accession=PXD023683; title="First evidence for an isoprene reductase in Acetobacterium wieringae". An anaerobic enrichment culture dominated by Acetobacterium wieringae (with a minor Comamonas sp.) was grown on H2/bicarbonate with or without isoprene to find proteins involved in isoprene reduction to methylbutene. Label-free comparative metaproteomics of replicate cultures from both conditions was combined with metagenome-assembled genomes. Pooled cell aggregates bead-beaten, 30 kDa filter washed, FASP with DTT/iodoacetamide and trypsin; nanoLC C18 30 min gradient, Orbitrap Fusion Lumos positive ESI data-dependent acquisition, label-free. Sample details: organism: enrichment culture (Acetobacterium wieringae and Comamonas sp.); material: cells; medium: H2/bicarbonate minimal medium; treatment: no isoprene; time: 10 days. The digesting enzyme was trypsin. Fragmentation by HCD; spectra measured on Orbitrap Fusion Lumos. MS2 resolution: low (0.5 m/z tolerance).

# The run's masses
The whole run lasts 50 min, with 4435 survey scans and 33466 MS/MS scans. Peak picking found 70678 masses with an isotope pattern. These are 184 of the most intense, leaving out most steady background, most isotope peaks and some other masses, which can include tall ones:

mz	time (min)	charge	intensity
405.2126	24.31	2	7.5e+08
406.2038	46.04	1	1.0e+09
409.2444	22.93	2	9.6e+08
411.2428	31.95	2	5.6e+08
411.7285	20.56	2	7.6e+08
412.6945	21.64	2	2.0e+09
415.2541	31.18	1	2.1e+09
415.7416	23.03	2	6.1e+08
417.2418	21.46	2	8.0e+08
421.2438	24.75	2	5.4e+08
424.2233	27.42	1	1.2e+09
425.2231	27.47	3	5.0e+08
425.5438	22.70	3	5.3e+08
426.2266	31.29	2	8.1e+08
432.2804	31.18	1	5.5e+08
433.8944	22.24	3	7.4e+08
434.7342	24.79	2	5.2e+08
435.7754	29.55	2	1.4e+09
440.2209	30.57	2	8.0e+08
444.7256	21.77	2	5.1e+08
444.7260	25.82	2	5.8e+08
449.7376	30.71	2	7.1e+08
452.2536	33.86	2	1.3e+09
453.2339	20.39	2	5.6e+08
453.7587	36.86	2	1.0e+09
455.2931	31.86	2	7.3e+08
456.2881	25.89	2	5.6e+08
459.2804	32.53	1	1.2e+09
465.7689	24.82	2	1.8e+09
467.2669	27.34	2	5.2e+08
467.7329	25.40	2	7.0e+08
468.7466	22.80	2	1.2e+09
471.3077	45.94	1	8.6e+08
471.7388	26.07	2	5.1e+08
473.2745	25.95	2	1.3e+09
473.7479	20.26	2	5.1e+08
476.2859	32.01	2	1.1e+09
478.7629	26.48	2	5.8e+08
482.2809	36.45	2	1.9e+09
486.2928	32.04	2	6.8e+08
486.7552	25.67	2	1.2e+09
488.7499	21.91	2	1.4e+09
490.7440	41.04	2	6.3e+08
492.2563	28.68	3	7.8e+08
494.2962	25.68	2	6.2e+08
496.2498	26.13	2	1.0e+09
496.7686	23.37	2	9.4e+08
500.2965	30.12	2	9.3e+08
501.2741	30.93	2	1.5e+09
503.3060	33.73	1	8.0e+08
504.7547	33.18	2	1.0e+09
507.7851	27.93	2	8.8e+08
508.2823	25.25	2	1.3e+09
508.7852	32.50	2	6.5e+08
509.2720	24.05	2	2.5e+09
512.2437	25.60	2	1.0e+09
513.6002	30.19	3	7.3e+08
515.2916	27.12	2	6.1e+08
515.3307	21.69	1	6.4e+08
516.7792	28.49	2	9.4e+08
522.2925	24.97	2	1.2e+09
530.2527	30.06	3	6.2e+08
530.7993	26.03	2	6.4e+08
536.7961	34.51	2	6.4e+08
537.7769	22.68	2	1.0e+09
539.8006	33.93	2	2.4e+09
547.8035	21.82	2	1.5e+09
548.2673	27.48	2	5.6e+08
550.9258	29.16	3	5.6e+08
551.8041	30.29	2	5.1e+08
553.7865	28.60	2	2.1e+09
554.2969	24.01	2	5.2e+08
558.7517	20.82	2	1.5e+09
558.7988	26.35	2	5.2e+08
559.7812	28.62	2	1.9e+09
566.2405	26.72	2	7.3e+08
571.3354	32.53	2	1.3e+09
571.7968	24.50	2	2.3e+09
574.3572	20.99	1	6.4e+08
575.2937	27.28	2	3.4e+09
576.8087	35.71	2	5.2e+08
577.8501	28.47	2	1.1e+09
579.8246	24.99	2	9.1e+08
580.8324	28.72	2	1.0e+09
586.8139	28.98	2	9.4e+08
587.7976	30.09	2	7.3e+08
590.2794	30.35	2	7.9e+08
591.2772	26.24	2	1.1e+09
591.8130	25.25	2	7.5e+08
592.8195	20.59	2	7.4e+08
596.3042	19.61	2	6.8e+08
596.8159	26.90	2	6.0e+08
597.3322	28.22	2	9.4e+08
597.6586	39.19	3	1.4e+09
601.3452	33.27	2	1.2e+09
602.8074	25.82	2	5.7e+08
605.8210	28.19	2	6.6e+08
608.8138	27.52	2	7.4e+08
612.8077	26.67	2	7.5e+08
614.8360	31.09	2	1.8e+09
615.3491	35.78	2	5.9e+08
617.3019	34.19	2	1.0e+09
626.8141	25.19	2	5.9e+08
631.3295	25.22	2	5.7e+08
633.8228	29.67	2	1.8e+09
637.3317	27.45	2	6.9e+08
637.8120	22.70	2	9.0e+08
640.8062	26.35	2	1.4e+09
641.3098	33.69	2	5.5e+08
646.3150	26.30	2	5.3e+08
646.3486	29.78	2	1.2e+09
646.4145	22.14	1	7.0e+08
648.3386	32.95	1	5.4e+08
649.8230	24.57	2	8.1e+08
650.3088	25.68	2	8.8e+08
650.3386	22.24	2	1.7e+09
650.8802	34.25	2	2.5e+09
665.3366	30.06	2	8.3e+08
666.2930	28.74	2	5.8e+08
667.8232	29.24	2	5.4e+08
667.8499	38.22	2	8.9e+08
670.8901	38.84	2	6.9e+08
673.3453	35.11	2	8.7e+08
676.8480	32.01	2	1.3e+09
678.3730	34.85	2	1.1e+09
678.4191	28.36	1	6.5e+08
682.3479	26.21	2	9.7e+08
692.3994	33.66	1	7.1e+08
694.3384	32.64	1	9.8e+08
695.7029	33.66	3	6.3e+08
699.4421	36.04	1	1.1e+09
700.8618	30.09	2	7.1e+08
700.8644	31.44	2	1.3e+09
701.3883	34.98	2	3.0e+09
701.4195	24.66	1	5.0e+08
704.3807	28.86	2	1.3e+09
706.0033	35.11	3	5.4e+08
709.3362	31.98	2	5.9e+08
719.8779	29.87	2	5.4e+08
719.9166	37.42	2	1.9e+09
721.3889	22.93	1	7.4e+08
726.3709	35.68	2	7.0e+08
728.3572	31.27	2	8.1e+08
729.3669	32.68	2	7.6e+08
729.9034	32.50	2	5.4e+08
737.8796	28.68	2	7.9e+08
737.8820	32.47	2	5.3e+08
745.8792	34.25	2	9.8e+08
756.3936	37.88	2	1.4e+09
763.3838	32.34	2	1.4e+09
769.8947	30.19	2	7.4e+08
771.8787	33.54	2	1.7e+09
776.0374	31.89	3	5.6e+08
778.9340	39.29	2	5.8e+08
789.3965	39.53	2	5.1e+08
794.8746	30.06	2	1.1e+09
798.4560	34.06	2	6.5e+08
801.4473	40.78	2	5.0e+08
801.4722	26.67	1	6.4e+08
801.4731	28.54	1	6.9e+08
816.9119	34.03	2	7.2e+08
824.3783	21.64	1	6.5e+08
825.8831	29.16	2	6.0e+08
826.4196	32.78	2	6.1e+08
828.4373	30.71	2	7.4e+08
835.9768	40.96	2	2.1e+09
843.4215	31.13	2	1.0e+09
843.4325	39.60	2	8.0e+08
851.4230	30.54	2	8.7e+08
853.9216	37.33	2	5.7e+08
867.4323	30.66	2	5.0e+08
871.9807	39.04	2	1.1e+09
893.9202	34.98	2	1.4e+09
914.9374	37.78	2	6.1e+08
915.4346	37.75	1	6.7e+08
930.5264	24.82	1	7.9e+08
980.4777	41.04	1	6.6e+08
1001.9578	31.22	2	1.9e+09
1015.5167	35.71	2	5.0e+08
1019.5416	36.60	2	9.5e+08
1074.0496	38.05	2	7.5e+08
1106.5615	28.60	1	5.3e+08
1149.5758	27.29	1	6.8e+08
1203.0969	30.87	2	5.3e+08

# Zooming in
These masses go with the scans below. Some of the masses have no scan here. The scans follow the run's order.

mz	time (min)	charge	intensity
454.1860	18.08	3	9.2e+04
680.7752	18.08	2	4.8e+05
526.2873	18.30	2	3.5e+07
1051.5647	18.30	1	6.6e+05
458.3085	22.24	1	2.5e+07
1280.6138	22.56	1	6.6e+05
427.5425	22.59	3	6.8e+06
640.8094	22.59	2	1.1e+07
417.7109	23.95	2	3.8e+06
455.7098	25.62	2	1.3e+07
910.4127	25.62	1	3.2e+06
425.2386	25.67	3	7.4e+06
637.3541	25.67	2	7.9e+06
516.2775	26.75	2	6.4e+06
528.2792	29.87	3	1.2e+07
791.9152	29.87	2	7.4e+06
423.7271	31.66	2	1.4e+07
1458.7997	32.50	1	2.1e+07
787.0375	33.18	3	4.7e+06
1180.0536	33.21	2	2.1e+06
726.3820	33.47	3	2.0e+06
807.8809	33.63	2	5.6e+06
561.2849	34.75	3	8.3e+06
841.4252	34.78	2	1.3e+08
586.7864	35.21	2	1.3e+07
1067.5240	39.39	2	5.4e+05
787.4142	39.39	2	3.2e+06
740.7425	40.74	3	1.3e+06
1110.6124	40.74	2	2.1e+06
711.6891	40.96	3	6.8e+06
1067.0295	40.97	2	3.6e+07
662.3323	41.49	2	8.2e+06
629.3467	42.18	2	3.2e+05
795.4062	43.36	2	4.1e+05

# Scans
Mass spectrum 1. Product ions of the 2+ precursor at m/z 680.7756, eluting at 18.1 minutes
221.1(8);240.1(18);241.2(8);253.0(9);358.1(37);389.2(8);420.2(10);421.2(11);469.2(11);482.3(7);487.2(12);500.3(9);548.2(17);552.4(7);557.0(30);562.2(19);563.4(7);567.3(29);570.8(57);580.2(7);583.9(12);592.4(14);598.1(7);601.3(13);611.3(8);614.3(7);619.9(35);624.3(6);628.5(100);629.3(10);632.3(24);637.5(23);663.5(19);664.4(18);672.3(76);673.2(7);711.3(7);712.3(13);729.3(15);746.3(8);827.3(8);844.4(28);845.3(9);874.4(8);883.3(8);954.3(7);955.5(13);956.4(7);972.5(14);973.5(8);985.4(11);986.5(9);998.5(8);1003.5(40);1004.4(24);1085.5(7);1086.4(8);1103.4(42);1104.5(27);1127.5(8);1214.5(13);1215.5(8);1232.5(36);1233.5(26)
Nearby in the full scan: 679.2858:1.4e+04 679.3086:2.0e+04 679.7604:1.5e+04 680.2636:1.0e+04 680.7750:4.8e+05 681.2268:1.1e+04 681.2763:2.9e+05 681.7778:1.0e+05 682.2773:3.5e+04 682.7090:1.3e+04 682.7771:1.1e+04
Best hit: KEMQDQNEHDS - 99%
Peak annotations: 221.1 is y2; 240.1 is b2-H2O; 358.1 is y3; 389.2 is b3; 469.2 is y4-H2O; 487.2 is y4; 500.3 is b4-NH3; 552.4 is y9++; 570.8 is b9++; 601.3 is y5; 614.3 is b5-H2O; 628.5 is b10++; 632.3 is b5; 711.3 is y6-H2O; 712.3 is y6-NH3; 729.3 is y6; 827.3 is y7-NH3; 844.4 is y7; 845.3 is y7 isotope; 874.4 is b7; 954.3 is y8-H2O; 972.5 is y8; 973.5 is y8 isotope; 985.4 is b8-H2O; 1003.5 is b8; 1004.4 is b8 isotope; 1085.5 is y9-H2O; 1086.4 is y9-NH3; 1103.4 is y9; 1104.5 is y9 isotope; 1214.5 is y10-H2O; 1232.5 is y10; 1233.5 is y10 isotope

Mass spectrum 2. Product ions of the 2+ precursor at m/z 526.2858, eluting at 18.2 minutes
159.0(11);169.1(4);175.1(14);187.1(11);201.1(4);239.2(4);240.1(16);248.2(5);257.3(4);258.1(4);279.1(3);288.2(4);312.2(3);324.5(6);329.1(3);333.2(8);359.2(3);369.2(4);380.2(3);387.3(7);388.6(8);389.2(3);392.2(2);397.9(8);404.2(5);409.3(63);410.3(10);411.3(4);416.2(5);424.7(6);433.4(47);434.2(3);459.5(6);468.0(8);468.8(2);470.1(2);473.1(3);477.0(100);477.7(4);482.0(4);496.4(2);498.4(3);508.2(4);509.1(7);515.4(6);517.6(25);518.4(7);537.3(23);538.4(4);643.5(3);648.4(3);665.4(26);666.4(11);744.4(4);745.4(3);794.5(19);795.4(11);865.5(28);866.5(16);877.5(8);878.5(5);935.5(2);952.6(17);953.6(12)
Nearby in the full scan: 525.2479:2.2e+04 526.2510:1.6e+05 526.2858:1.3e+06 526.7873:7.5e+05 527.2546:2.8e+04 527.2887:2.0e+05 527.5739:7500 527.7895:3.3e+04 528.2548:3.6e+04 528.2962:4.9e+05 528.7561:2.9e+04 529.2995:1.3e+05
Best hit: VSAEQKPHR - 99%
Peak annotations: 159.0 is a2; 169.1 is b2-H2O; 175.1 is y1; 187.1 is b2; 240.1 is b3-H2O; 312.2 is y2; 333.2 is y5++; 359.2 is a4; 369.2 is b4-H2O; 387.3 is b4; 392.2 is y3-NH3; 397.9 is y6++; 409.3 is y3; 410.3 is y3 isotope; 433.4 is y7++; 477.0 is y8++; 515.4 is b5; 517.6 is parent-H2O++; 537.3 is y4; 538.4 is y4 isotope; 643.5 is b6; 648.4 is y5-NH3; 665.4 is y5; 666.4 is y5 isotope; 794.5 is y6; 795.4 is y6 isotope; 865.5 is y7; 866.5 is y7 isotope; 877.5 is b8; 878.5 is b8 isotope; 952.6 is y8; 953.6 is y8 isotope

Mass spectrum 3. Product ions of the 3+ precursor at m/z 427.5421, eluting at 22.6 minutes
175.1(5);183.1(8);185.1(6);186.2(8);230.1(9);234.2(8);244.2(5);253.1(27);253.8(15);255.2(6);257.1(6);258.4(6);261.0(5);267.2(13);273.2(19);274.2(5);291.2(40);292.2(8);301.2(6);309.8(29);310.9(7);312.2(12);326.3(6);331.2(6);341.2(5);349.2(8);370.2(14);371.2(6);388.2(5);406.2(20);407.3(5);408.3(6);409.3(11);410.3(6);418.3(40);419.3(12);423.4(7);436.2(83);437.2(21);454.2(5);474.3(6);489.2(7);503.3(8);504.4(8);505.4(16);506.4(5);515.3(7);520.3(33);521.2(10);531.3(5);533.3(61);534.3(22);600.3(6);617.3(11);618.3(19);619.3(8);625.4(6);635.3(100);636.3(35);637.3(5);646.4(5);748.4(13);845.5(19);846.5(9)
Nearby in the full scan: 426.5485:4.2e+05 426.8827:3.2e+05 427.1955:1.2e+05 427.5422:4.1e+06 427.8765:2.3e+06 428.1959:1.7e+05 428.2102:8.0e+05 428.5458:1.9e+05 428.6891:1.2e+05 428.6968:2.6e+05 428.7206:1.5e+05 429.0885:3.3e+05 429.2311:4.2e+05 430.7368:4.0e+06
Best hit: SGKYPIDNDGSK - 99%
Peak annotations: 234.2 is y2; 255.2 is b3-H2O; 267.2 is b5++; 273.2 is b3; 291.2 is y3; 388.2 is y4-H2O; 406.2 is y4; 407.3 is y4 isotope; 408.3 is a4; 418.3 is b4-H2O; 423.4 is y8++; 436.2 is b4; 437.2 is b4 isotope; 503.3 is y5-NH3; 520.3 is y5; 521.2 is y5 isotope; 533.3 is b5; 534.3 is b5 isotope; 617.3 is y6-H2O; 618.3 is y6-NH3; 619.3 is y6-NH3 isotope; 635.3 is y6; 636.3 is y6 isotope; 646.4 is b6; 748.4 is y7; 845.5 is y8; 846.5 is y8 isotope

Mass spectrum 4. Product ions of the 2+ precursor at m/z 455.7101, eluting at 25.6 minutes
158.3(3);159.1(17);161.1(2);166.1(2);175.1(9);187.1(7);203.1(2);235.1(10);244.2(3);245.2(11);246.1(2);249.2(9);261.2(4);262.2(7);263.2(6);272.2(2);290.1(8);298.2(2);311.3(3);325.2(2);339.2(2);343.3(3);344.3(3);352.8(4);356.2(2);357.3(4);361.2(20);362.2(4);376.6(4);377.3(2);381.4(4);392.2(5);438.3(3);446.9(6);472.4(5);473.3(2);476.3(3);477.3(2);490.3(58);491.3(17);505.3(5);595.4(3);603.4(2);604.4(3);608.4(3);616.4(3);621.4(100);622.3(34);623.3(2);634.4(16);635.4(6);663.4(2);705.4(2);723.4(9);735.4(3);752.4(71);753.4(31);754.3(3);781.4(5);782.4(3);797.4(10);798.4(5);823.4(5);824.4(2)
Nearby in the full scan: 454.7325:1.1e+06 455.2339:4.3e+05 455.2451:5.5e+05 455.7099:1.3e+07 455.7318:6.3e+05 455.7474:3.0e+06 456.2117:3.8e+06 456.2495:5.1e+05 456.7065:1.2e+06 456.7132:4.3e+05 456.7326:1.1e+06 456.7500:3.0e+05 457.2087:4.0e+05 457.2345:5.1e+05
Best hit: SAMMEVSR - 99%
Peak annotations: 159.1 is b2; 175.1 is y1; 244.2 is y2-H2O; 245.2 is y2-NH3; 272.2 is b3-H2O; 290.1 is b3; 343.3 is y3-H2O; 344.3 is y3-NH3; 361.2 is y3; 362.2 is y3 isotope; 472.4 is y4-H2O; 490.3 is y4; 491.3 is y4 isotope; 603.4 is y5-H2O; 604.4 is y5-NH3; 621.4 is y5; 622.3 is y5 isotope; 735.4 is y6-NH3; 752.4 is y6; 753.4 is y6 isotope; 823.4 is y7; 824.4 is y7 isotope

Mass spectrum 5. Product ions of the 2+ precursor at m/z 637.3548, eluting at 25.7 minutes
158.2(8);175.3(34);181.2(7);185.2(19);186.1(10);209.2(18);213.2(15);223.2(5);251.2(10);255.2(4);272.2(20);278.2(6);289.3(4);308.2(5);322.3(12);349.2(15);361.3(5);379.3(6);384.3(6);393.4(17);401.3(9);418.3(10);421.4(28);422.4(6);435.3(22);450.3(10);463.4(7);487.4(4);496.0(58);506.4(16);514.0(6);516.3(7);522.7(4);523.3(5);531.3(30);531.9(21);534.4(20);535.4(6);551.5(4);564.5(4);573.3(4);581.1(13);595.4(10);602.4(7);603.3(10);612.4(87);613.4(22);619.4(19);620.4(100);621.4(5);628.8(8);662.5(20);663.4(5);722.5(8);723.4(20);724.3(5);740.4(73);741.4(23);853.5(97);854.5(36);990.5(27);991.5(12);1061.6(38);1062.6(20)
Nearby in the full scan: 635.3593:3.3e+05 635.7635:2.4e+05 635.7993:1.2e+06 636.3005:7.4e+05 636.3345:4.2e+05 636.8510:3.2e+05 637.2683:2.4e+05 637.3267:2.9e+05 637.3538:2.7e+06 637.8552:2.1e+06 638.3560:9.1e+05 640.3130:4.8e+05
Best hit: LVAHLQPNPER - 99%
Peak annotations: 158.2 is y1-NH3; 175.3 is y1; 185.2 is a2; 213.2 is b2; 384.3 is y3-NH3; 393.4 is a4; 401.3 is y3; 418.3 is y7-H2O++; 421.4 is b4; 422.4 is b4 isotope; 496.0 is y8++; 506.4 is a5; 516.3 is b5-H2O; 531.3 is y9++; 534.4 is b5; 535.4 is b5 isotope; 581.1 is y10++; 595.4 is y5-NH3; 612.4 is y5; 613.4 is y5 isotope; 662.5 is b6; 663.4 is b6 isotope; 722.5 is y6-H2O; 723.4 is y6-NH3; 724.3 is y6-NH3 isotope; 740.4 is y6; 741.4 is y6 isotope; 853.5 is y7; 854.5 is y7 isotope; 990.5 is y8; 991.5 is y8 isotope; 1061.6 is y9; 1062.6 is y9 isotope

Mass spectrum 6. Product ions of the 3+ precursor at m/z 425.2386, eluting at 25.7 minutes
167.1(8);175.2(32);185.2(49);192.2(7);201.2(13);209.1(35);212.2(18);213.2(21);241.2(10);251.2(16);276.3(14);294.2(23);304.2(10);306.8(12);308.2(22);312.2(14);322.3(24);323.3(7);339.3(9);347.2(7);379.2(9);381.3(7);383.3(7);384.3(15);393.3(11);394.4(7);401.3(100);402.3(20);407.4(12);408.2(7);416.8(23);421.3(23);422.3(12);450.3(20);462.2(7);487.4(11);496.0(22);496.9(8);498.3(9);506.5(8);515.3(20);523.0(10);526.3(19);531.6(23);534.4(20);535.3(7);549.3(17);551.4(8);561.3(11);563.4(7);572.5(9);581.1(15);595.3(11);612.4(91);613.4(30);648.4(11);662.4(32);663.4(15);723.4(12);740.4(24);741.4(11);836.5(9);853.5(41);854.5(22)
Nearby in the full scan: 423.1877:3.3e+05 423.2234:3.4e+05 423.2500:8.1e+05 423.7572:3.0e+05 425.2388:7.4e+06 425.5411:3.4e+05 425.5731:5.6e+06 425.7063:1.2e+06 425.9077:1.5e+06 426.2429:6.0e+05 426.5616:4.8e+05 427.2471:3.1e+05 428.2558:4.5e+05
The same neutral mass as scan 5, in a different charge state and at about the same time. The peaks in common include that scan's y1, y3, y5, y6, y7, y8++, y9++ and y10++.
Best hit: LVAHLQPNPER - 99%
Peak annotations: 175.2 is y1; 185.2 is a2; 201.2 is y3++; 213.2 is b2; 304.2 is y2; 306.8 is y5++; 383.3 is y3-H2O; 384.3 is y3-NH3; 393.3 is a4; 401.3 is y3; 402.3 is y3 isotope; 421.3 is b4; 496.0 is y8++; 515.3 is y4; 531.6 is y9++; 534.4 is b5; 535.3 is b5 isotope; 581.1 is y10++; 595.3 is y5-NH3; 612.4 is y5; 613.4 is y5 isotope; 662.4 is b6; 663.4 is b6 isotope; 723.4 is y6-NH3; 740.4 is y6; 741.4 is y6 isotope; 836.5 is y7-NH3; 853.5 is y7; 854.5 is y7 isotope

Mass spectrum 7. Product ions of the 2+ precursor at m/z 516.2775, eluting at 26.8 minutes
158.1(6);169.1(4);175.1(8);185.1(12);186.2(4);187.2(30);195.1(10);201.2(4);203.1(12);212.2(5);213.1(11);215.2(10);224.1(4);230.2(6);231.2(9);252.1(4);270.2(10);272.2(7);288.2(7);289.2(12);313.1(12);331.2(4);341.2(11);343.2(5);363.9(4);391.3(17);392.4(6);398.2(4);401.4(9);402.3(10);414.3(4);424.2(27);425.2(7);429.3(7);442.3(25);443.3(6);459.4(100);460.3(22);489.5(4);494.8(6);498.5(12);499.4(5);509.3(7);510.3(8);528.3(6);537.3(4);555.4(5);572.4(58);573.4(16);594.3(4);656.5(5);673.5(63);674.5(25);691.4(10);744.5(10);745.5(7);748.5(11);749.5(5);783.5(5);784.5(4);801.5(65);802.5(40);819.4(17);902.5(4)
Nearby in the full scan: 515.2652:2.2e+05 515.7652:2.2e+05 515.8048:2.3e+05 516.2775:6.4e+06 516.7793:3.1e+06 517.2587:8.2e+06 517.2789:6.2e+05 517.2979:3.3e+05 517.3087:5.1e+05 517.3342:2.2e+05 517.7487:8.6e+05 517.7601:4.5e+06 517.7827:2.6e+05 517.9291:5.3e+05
Best hit: ETGATLGINR - 99%
Peak annotations: 158.1 is y1-NH3; 175.1 is y1; 203.1 is a2; 213.1 is b2-H2O; 231.2 is b2; 270.2 is b3-H2O; 272.2 is y2-NH3; 288.2 is b3; 289.2 is y2; 331.2 is a4; 341.2 is b4-H2O; 401.4 is y8++; 402.3 is y3; 442.3 is y4-NH3 or b5-H2O; 459.4 is y4; 460.3 is b5; 572.4 is y5; 656.5 is y6-NH3; 673.5 is y6; 674.5 is y6 isotope; 744.5 is y7; 783.5 is y8-H2O; 801.5 is y8; 802.5 is y8 isotope; 902.5 is y9

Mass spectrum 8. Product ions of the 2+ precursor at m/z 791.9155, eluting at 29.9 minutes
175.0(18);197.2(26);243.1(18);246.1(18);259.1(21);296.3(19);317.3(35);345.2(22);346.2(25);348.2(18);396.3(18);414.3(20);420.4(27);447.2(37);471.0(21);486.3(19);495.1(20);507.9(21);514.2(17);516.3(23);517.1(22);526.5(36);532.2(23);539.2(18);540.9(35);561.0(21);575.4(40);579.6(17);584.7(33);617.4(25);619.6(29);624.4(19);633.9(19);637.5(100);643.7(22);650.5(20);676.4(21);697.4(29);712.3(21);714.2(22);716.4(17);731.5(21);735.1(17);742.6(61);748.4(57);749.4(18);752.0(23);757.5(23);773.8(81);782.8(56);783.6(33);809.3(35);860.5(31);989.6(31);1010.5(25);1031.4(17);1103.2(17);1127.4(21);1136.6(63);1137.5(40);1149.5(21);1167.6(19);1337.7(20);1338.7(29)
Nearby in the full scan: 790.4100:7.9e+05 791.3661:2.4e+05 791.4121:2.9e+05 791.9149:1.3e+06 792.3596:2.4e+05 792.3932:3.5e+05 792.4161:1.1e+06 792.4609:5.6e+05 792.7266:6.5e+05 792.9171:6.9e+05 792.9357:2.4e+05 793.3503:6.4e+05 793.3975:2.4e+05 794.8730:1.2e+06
Best hit: VPLHFEGADNSVAVK - 99%
Peak annotations: 197.2 is b2; 246.1 is y2; 317.3 is y3; 447.2 is b4; 486.3 is y5-NH3 or y10-H2O++; 540.9 is b10++; 584.7 is b11++; 617.4 is y6; 637.5 is y12++; 742.6 is y14++; 782.8 is parent-H2O++; 860.5 is y9; 989.6 is y10; 1136.6 is y11; 1137.5 is y11 isotope; 1149.5 is b11-H2O; 1167.6 is b11; 1337.7 is b13

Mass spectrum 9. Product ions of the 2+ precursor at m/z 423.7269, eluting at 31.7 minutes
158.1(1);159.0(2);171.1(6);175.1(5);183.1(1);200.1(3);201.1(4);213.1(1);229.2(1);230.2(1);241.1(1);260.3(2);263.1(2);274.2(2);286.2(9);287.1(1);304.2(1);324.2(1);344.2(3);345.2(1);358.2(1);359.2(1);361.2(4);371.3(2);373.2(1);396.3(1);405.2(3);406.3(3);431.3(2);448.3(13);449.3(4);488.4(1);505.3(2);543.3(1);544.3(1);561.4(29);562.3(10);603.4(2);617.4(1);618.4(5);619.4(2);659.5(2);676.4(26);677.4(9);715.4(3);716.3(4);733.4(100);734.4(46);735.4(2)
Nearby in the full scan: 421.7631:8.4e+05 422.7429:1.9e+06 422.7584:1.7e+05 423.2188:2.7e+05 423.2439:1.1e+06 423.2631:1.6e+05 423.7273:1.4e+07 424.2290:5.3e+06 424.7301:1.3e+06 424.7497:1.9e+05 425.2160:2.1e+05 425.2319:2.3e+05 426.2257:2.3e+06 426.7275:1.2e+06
Best hit: LGDLSWR - 50% or IGDLSWR - 50%
Peak annotations for the first candidate: 171.1 is b2; 175.1 is y1; 286.2 is b3; 344.2 is y2-NH3; 361.2 is y2; 371.3 is a4; 431.3 is y3-NH3; 448.3 is y3; 449.3 is y3 isotope; 561.4 is y4; 562.3 is y4 isotope; 676.4 is y5; 677.4 is y5 isotope; 715.4 is y6-H2O; 716.3 is y6-NH3; 733.4 is y6; 734.4 is y6 isotope

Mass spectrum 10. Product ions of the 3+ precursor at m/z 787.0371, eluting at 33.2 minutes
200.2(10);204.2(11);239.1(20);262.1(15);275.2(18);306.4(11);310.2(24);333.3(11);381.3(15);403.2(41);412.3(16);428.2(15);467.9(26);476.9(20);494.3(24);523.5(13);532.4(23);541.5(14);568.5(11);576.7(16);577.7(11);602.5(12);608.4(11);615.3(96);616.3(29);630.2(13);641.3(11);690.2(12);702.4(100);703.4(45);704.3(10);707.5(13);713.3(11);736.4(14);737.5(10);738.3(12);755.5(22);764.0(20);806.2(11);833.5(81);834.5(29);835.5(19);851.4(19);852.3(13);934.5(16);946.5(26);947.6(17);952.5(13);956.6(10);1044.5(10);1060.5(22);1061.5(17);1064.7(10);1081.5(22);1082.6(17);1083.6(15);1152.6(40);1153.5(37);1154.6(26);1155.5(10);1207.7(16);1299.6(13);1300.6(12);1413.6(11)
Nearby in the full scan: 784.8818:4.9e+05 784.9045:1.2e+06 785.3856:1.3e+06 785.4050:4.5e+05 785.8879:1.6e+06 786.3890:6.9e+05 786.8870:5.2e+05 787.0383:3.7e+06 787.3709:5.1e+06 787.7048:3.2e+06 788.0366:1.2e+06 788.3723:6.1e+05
Best hit: THAALNQDTEAFNLMSPDGAAGK - 99%
Peak annotations: 204.2 is y2; 239.1 is b2; 275.2 is y3; 310.2 is b3; 381.3 is b4; 403.2 is y5; 476.9 is b9++; 494.3 is b5; 541.5 is b10++; 576.7 is b11++; 608.4 is b6; 615.3 is y7; 616.3 is y7 isotope; 641.3 is b12-H2O++; 702.4 is y8; 703.4 is y8 isotope; 707.5 is b13++; 736.4 is b7; 764.0 is b14++; 833.5 is y9; 834.5 is y9 isotope; 851.4 is b8; 852.3 is b8 isotope; 934.5 is b9-H2O; 946.5 is y10; 947.6 is y10 isotope; 952.5 is b9; 1060.5 is y11; 1061.5 is y11 isotope; 1081.5 is b10; 1082.6 is b10 isotope; 1152.6 is b11; 1207.7 is y12; 1299.6 is b12; 1300.6 is b12 isotope; 1413.6 is b13

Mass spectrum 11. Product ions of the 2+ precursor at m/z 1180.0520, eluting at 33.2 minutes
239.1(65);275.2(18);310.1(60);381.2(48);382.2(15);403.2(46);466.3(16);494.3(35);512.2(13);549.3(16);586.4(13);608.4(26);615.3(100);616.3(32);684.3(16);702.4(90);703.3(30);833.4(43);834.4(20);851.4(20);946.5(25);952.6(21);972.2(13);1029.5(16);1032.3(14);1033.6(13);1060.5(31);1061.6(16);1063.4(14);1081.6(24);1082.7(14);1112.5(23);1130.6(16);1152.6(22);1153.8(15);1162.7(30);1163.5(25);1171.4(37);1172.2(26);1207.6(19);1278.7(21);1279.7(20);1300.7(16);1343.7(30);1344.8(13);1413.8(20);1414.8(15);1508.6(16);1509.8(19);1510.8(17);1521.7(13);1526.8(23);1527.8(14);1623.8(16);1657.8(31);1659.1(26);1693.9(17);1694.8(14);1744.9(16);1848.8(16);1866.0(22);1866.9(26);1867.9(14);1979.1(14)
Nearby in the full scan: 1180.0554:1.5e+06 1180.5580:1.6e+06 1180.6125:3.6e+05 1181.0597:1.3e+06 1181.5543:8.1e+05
The same neutral mass as scan 10, in a different charge state and at about the same time. The peaks in common include scan 10's y3, y5, y7, y8, y9, y10, y11 and y12.
Best hit: THAALNQDTEAFNLMSPDGAAGK - 99%
Peak annotations: 239.1 is b2; 275.2 is y3; 310.1 is b3; 381.2 is b4; 382.2 is b4 isotope; 403.2 is y5; 466.3 is a5; 494.3 is b5; 608.4 is b6; 615.3 is y7; 616.3 is y7 isotope; 684.3 is y8-H2O; 702.4 is y8; 703.3 is y8 isotope; 833.4 is y9; 851.4 is b8; 946.5 is y10; 952.6 is b9; 1060.5 is y11; 1061.6 is y11 isotope; 1081.6 is b10; 1082.7 is b10 isotope; 1152.6 is b11; 1153.8 is b11 isotope; 1171.4 is parent-H2O++; 1207.6 is y12; 1278.7 is y13; 1279.7 is y13 isotope; 1413.8 is b13; 1414.8 is b13 isotope; 1508.6 is y15; 1509.8 is b14-NH3; 1510.8 is b14-NH3 isotope; 1526.8 is b14; 1527.8 is b14 isotope; 1623.8 is y16; 1657.8 is b15; 1744.9 is b16; 1848.8 is y18-NH3; 1866.0 is y18; 1866.9 is y18 isotope; 1979.1 is y19

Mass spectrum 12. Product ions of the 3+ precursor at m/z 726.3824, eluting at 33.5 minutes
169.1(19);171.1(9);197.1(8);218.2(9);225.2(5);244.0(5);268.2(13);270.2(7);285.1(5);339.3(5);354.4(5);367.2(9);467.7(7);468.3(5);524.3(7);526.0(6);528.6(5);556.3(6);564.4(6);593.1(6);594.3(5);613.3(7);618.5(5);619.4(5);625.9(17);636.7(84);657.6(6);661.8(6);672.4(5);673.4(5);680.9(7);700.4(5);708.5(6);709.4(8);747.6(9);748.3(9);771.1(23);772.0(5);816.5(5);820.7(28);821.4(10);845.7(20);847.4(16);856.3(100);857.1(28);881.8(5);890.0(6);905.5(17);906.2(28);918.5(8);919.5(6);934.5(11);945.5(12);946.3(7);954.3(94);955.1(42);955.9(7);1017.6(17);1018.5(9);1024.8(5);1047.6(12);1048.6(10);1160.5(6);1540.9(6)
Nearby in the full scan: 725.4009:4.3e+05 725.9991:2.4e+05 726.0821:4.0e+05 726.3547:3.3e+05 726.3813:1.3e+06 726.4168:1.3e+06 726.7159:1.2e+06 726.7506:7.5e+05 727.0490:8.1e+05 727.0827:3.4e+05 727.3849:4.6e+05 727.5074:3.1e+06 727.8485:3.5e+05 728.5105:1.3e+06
Best hit: VIQNHDINLIVANDELNSR - 99%
Peak annotations: 171.1 is b3++; 354.4 is b6++; 367.2 is y6++; 467.7 is b8++; 524.3 is b9++; 564.4 is a5; 618.5 is y5; 847.4 is y7; 918.5 is y8; 919.5 is y8 isotope; 934.5 is b8; 1017.6 is y9; 1018.5 is y9 isotope; 1047.6 is b9; 1048.6 is b9 isotope; 1160.5 is b10

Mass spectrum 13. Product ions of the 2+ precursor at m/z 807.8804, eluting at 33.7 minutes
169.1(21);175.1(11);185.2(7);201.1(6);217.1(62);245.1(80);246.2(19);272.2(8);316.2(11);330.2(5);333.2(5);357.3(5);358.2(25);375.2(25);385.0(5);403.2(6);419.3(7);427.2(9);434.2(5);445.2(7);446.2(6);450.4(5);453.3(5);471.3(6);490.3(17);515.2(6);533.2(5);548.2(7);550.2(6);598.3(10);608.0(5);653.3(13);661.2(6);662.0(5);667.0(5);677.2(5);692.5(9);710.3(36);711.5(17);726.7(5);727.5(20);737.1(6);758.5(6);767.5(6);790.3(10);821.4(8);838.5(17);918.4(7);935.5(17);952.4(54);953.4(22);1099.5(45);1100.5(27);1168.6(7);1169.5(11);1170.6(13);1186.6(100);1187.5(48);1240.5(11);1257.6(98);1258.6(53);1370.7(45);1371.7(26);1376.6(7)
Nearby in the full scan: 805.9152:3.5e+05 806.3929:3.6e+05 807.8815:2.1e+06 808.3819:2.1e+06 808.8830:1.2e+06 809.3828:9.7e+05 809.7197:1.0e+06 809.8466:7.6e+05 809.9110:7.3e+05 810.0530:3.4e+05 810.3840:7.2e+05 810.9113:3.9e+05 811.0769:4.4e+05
Best hit: IMIASFNQGYDEAR - 99%
Peak annotations: 175.1 is y1; 217.1 is a2; 245.1 is b2; 246.2 is y2; 330.2 is a3; 357.3 is y3-H2O; 358.2 is b3; 375.2 is y3; 490.3 is y4; 550.2 is y9++; 653.3 is y5; 710.3 is y6; 711.5 is y6 isotope; 821.4 is y7-NH3; 838.5 is y7; 952.4 is y8; 953.4 is y8 isotope; 1099.5 is y9; 1100.5 is y9 isotope; 1168.6 is y10-H2O; 1169.5 is y10-NH3; 1186.6 is y10; 1187.5 is y10 isotope; 1240.5 is b11 or y11-NH3; 1257.6 is y11; 1258.6 is y11 isotope; 1370.7 is y12; 1371.7 is y12 isotope

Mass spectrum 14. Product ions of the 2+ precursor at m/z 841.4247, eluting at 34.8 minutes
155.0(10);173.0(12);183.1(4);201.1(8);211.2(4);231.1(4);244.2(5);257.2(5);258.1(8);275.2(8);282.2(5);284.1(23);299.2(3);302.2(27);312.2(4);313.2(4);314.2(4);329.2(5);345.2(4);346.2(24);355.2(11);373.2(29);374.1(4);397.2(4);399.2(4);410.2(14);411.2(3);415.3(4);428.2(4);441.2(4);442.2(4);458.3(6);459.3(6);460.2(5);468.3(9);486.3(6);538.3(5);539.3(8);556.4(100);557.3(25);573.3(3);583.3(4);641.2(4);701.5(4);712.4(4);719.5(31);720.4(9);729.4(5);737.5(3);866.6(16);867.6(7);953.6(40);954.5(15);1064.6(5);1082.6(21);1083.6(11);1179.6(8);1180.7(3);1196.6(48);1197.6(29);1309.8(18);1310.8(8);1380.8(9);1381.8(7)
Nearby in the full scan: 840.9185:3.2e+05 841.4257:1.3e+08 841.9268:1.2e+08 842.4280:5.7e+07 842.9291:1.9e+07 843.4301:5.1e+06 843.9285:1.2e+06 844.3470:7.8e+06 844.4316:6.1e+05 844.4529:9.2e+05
Best hit: ATEALNESFYPLAQK - 99%
Peak annotations: 155.0 is b2-H2O; 173.0 is b2; 257.2 is y2-H2O; 258.1 is y2-NH3; 275.2 is y2; 284.1 is b3-H2O; 302.2 is b3; 329.2 is y3-NH3; 345.2 is a4; 346.2 is y3; 355.2 is b4-H2O; 373.2 is b4; 374.1 is b4 isotope; 458.3 is a5; 459.3 is y4; 468.3 is b5-H2O; 486.3 is b5; 538.3 is y5-H2O; 539.3 is y5-NH3; 556.4 is y5; 557.3 is y5 isotope; 583.3 is b6-NH3; 712.4 is b7-NH3; 719.5 is y6; 720.4 is y6 isotope; 729.4 is b7; 866.6 is y7; 867.6 is y7 isotope; 953.6 is y8; 954.5 is y8 isotope; 1064.6 is y9-H2O; 1082.6 is y9; 1083.6 is y9 isotope; 1179.6 is y10-NH3; 1180.7 is y10-NH3 isotope; 1196.6 is y10; 1197.6 is y10 isotope; 1309.8 is y11; 1310.8 is y11 isotope; 1380.8 is y12; 1381.8 is y12 isotope

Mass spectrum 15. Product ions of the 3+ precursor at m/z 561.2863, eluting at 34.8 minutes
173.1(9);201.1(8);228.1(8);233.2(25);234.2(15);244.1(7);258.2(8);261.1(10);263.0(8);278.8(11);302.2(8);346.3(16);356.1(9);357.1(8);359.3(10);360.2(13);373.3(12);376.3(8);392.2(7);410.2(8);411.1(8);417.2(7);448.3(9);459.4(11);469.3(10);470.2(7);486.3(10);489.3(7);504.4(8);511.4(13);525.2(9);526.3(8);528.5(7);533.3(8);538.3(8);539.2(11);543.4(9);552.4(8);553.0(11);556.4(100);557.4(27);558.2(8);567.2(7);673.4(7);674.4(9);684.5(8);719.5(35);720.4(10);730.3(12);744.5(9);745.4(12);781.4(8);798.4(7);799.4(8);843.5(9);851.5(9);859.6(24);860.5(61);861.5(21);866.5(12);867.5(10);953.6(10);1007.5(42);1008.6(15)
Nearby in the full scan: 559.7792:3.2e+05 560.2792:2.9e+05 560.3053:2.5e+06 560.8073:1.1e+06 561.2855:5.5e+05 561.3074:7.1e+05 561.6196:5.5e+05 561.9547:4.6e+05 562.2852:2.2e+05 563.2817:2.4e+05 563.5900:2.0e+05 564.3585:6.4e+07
The same neutral mass as scan 14, at another charge and at about the same time. The peaks in common include that scan's b4, b5, y3, y4, y5, y6, y7 and y8.
Best hit: ATEALNESFYPLAQK - 99%
Peak annotations: 173.1 is b2; 258.2 is y2-NH3; 278.8 is y5++; 302.2 is b3; 346.3 is y3; 373.3 is b4; 459.4 is y4; 486.3 is b5; 538.3 is y5-H2O; 556.4 is y5; 557.4 is y5 isotope; 719.5 is y6; 720.4 is y6 isotope; 798.4 is b8-H2O; 866.5 is y7; 953.6 is y8

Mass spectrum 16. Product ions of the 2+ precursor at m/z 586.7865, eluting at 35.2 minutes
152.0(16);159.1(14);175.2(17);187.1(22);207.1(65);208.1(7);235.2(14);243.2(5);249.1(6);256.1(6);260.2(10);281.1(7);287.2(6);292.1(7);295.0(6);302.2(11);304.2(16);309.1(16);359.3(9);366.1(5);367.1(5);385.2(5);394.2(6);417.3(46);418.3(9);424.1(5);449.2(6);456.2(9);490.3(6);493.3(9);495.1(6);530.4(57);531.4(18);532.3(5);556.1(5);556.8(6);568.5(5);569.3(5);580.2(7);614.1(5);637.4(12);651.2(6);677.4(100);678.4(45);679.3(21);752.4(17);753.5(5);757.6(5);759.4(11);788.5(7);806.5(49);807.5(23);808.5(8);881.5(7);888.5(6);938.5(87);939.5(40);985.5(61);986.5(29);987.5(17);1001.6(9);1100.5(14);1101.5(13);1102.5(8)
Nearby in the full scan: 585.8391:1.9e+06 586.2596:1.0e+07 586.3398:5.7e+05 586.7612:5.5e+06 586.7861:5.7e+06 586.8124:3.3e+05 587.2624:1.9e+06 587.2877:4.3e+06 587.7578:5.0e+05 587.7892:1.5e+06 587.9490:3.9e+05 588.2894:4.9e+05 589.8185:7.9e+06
Best hit: AYGEDFMVLK - 99%
Peak annotations: 207.1 is a2; 235.2 is b2; 243.2 is y2-NH3; 260.2 is y2; 292.1 is b3; 359.3 is y3; 490.3 is y4; 637.4 is y5; 752.4 is y6; 753.5 is y6 isotope; 881.5 is y7; 938.5 is y8; 939.5 is y8 isotope; 1101.5 is y9; 1102.5 is y9 isotope

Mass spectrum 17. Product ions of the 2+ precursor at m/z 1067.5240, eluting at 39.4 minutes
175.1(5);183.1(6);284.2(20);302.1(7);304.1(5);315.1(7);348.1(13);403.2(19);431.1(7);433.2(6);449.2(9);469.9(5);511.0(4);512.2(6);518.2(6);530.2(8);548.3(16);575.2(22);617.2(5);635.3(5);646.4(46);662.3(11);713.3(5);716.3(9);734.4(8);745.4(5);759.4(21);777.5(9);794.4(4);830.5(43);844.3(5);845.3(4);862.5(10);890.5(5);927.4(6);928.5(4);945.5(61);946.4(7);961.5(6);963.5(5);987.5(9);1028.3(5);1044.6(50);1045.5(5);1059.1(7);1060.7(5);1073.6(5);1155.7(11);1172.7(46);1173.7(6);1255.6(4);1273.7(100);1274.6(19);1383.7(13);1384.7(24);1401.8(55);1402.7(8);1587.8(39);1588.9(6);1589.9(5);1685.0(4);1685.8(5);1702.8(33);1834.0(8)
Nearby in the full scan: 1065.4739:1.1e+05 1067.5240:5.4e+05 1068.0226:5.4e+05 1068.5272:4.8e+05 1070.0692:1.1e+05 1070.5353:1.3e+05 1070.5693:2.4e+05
Best hit: LMADNPAFDVVAIN[+0.9840]DLTDAK - 65% or something unlisted - 35%
Peak annotations: 315.1 is y3-H2O; 403.2 is a4; 431.1 is b4; 530.2 is y5-NH3; 662.3 is y6; 713.3 is b7; 759.4 is y7-H2O; 777.5 is y7; 890.5 is y8; 945.5 is y18++; 961.5 is y9; 1060.7 is y10; 1155.7 is b11-H2O; 1587.8 is b15; 1588.9 is b15 isotope

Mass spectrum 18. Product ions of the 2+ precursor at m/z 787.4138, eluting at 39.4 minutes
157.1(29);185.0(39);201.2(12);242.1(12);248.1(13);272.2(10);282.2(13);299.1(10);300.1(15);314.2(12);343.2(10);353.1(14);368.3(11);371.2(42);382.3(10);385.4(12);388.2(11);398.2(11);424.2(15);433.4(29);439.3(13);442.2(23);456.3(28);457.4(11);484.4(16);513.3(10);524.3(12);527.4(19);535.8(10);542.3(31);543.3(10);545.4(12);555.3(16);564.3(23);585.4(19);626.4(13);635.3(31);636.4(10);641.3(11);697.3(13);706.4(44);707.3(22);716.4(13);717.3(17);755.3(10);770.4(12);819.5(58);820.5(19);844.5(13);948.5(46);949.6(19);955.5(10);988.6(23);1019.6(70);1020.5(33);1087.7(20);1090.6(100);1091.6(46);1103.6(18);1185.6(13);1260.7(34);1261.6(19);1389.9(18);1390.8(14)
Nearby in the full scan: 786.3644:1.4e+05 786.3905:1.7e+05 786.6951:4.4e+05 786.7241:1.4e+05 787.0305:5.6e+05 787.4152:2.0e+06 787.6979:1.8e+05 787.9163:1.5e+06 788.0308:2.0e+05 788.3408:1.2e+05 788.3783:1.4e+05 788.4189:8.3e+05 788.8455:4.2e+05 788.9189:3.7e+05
Best hit: ALEGLAAELAAMNATK - 99%
Peak annotations: 157.1 is a2; 185.0 is b2; 248.1 is y2; 314.2 is b3; 343.2 is a4; 353.1 is b4-H2O; 371.2 is b4; 433.4 is y4; 456.3 is a5; 484.4 is b5; 527.4 is a6; 555.3 is b6; 564.3 is y5; 626.4 is b7; 635.3 is y6; 636.4 is y6 isotope; 706.4 is y7; 707.3 is y7 isotope; 755.3 is b8; 819.5 is y8; 820.5 is y8 isotope; 948.5 is y9; 949.6 is y9 isotope; 1019.6 is y10; 1020.5 is y10 isotope; 1090.6 is y11; 1091.6 is y11 isotope; 1260.7 is y13; 1261.6 is y13 isotope; 1389.9 is y14; 1390.8 is y14 isotope

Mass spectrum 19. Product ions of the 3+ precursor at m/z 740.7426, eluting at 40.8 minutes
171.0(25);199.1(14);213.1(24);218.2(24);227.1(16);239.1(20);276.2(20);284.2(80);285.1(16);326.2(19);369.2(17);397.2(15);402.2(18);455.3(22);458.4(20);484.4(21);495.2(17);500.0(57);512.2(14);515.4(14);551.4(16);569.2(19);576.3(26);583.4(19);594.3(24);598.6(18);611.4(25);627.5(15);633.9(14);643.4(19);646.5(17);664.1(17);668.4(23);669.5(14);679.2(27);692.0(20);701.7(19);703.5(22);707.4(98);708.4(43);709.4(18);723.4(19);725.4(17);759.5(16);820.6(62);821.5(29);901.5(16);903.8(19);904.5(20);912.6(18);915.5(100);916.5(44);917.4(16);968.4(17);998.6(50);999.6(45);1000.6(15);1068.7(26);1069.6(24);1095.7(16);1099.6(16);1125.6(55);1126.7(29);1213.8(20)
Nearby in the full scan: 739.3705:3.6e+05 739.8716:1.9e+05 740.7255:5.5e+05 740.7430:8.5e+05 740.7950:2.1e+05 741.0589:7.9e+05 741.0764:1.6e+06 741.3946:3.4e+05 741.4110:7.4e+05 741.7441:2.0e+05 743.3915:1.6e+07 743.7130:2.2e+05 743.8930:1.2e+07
Best hit: GLLLPDLEGVNTPEEQIAIAK - 99%
Peak annotations: 171.0 is b2; 218.2 is y2; 284.2 is b3; 397.2 is b4; 402.2 is y4; 500.0 is y9++; 515.4 is y5; 643.4 is y6; 901.5 is y8; 912.6 is y17++; 998.6 is y9; 1099.6 is y10; 1213.8 is y11

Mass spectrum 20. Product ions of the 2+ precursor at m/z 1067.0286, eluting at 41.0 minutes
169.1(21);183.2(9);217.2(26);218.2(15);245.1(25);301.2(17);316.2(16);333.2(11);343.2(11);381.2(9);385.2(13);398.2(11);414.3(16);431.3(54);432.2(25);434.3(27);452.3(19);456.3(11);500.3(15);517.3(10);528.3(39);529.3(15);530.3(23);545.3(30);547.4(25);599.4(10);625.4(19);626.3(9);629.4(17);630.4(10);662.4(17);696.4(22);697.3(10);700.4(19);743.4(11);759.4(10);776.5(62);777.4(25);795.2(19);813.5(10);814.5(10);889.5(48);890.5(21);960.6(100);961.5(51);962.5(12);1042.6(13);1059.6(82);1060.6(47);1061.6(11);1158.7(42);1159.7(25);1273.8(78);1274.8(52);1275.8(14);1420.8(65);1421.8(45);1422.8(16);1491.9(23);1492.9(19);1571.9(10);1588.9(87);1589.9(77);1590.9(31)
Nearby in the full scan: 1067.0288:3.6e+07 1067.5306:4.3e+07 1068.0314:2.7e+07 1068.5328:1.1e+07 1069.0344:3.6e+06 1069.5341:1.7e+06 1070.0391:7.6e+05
Best hit: LMADNPAFDVVAINDLTDAK - 99%
Peak annotations: 217.2 is a2; 218.2 is y2; 245.1 is b2; 316.2 is b3; 333.2 is y3; 431.3 is b4; 434.3 is y4; 517.3 is a5; 528.3 is b5-NH3; 529.3 is b5-NH3 isotope; 530.3 is y5-NH3 or y10++; 545.3 is b5; 547.4 is y5; 625.4 is b6-NH3; 626.3 is b6-NH3 isotope; 662.4 is y6; 696.4 is b7-NH3; 697.3 is b7-NH3 isotope; 759.4 is y7-NH3; 776.5 is y7; 777.4 is y7 isotope; 795.2 is y15++; 889.5 is y8; 890.5 is y8 isotope; 960.6 is y9; 961.5 is y9 isotope; 1042.6 is y10-NH3; 1059.6 is y10; 1060.6 is y10 isotope; 1158.7 is y11; 1159.7 is y11 isotope; 1273.8 is y12; 1274.8 is y12 isotope; 1420.8 is y13; 1421.8 is y13 isotope; 1491.9 is y14; 1492.9 is y14 isotope; 1571.9 is y15-NH3; 1588.9 is y15; 1589.9 is y15 isotope

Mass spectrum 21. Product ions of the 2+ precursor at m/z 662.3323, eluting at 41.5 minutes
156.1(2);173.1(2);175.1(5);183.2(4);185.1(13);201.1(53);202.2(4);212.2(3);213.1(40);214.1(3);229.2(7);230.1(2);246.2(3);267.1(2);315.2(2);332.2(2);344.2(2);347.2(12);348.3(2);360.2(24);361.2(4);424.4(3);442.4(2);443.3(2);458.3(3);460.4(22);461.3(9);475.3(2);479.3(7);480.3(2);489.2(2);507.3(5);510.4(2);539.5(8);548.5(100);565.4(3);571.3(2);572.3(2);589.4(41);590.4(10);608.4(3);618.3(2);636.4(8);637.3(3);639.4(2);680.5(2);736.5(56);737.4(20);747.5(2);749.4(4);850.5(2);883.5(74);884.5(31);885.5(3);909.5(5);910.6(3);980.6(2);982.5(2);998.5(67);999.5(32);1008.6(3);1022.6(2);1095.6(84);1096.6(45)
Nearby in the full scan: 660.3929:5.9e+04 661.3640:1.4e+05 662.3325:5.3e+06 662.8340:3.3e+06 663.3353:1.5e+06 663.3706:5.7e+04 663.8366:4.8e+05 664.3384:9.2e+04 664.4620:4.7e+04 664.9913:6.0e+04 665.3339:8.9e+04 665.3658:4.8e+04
Best hit: DIPDFFEITAR - 99%
Peak annotations: 175.1 is y1; 201.1 is a2; 212.2 is b2-NH3; 246.2 is y2; 347.2 is y3; 460.4 is y4; 461.3 is y4 isotope; 539.5 is y9-H2O++; 548.5 is y9++; 589.4 is y5; 590.4 is y5 isotope; 736.5 is y6; 737.4 is y6 isotope; 883.5 is y7; 884.5 is y7 isotope; 980.6 is y8-H2O; 998.5 is y8; 999.5 is y8 isotope; 1095.6 is y9; 1096.6 is y9 isotope

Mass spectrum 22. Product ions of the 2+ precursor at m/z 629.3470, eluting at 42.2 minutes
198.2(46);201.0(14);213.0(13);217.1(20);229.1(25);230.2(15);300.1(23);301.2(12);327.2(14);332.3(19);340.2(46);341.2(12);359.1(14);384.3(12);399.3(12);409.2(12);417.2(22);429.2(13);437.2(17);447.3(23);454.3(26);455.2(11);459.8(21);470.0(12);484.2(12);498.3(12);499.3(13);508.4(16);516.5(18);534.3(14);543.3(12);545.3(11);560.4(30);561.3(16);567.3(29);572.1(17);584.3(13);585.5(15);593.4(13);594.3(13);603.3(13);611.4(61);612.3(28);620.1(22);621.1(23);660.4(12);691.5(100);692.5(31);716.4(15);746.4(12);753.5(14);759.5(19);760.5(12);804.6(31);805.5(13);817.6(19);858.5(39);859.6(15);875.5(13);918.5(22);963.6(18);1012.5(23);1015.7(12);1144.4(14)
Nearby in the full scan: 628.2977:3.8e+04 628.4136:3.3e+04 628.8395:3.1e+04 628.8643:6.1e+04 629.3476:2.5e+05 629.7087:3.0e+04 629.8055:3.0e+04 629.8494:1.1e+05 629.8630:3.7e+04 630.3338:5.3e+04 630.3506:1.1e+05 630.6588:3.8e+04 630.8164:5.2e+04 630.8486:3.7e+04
Best hit: no confident match

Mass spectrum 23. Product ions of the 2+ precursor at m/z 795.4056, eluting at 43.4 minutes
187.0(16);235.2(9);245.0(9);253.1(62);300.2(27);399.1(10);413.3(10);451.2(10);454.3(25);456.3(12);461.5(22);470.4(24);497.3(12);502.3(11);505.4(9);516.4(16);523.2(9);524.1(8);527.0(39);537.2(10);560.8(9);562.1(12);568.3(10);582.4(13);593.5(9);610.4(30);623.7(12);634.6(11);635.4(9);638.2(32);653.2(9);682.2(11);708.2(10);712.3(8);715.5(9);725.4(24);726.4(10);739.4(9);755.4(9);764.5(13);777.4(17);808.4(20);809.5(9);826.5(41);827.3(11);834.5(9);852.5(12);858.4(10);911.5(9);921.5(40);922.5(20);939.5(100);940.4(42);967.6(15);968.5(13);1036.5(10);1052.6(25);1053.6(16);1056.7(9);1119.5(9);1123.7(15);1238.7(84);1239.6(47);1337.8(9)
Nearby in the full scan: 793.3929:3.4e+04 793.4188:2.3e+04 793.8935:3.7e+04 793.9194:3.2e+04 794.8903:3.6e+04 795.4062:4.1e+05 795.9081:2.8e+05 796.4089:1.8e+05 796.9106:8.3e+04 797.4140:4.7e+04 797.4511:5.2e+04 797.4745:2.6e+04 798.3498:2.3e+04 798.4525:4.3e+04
Best hit: SPSPQLDTILADVYA - 99%
Peak annotations: 235.2 is y2-H2O; 253.1 is y2; 497.3 is b5; 582.4 is a6; 610.4 is b6; 725.4 is b7; 726.4 is b7 isotope; 764.5 is y7; 808.4 is b8-H2O; 809.5 is b8-H2O isotope; 826.5 is b8; 827.3 is b8 isotope; 921.5 is b9-H2O; 939.5 is b9; 940.4 is b9 isotope; 1052.6 is b10; 1053.6 is b10 isotope; 1123.7 is b11; 1238.7 is b12; 1239.6 is b12 isotope; 1337.8 is b13

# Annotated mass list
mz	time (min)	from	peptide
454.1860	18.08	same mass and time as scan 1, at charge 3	KEMQDQNEHDS
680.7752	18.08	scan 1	KEMQDQNEHDS
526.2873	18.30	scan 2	VSAEQKPHR
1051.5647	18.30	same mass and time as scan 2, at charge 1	VSAEQKPHR
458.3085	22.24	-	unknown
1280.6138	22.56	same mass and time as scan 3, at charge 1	SGKYPIDNDGSK
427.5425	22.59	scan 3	SGKYPIDNDGSK
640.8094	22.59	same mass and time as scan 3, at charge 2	SGKYPIDNDGSK
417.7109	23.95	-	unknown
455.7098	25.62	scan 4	SAMMEVSR
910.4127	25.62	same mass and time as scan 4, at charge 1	SAMMEVSR
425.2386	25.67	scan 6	LVAHLQPNPER
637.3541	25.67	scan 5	LVAHLQPNPER
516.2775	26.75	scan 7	ETGATLGINR
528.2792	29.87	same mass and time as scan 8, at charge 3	VPLHFEGADNSVAVK
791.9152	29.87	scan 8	VPLHFEGADNSVAVK
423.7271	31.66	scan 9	LGDLSWR (I or L uncertain)
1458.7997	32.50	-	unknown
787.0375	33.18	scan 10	THAALNQDTEAFNLMSPDGAAGK
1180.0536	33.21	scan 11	THAALNQDTEAFNLMSPDGAAGK
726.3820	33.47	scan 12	VIQNHDINLIVANDELNSR
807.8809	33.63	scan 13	IMIASFNQGYDEAR
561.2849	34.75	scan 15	ATEALNESFYPLAQK
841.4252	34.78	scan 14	ATEALNESFYPLAQK
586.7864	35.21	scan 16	AYGEDFMVLK
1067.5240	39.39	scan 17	LMADNPAFDVVAIN[+0.9840]DLTDAK (uncertain)
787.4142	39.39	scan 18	ALEGLAAELAAMNATK
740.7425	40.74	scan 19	GLLLPDLEGVNTPEEQIAIAK
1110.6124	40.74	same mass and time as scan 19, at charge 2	GLLLPDLEGVNTPEEQIAIAK
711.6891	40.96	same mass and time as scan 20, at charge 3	LMADNPAFDVVAINDLTDAK
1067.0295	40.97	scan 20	LMADNPAFDVVAINDLTDAK
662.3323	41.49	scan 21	DIPDFFEITAR
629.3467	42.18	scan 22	unknown
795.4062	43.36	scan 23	SPSPQLDTILADVYA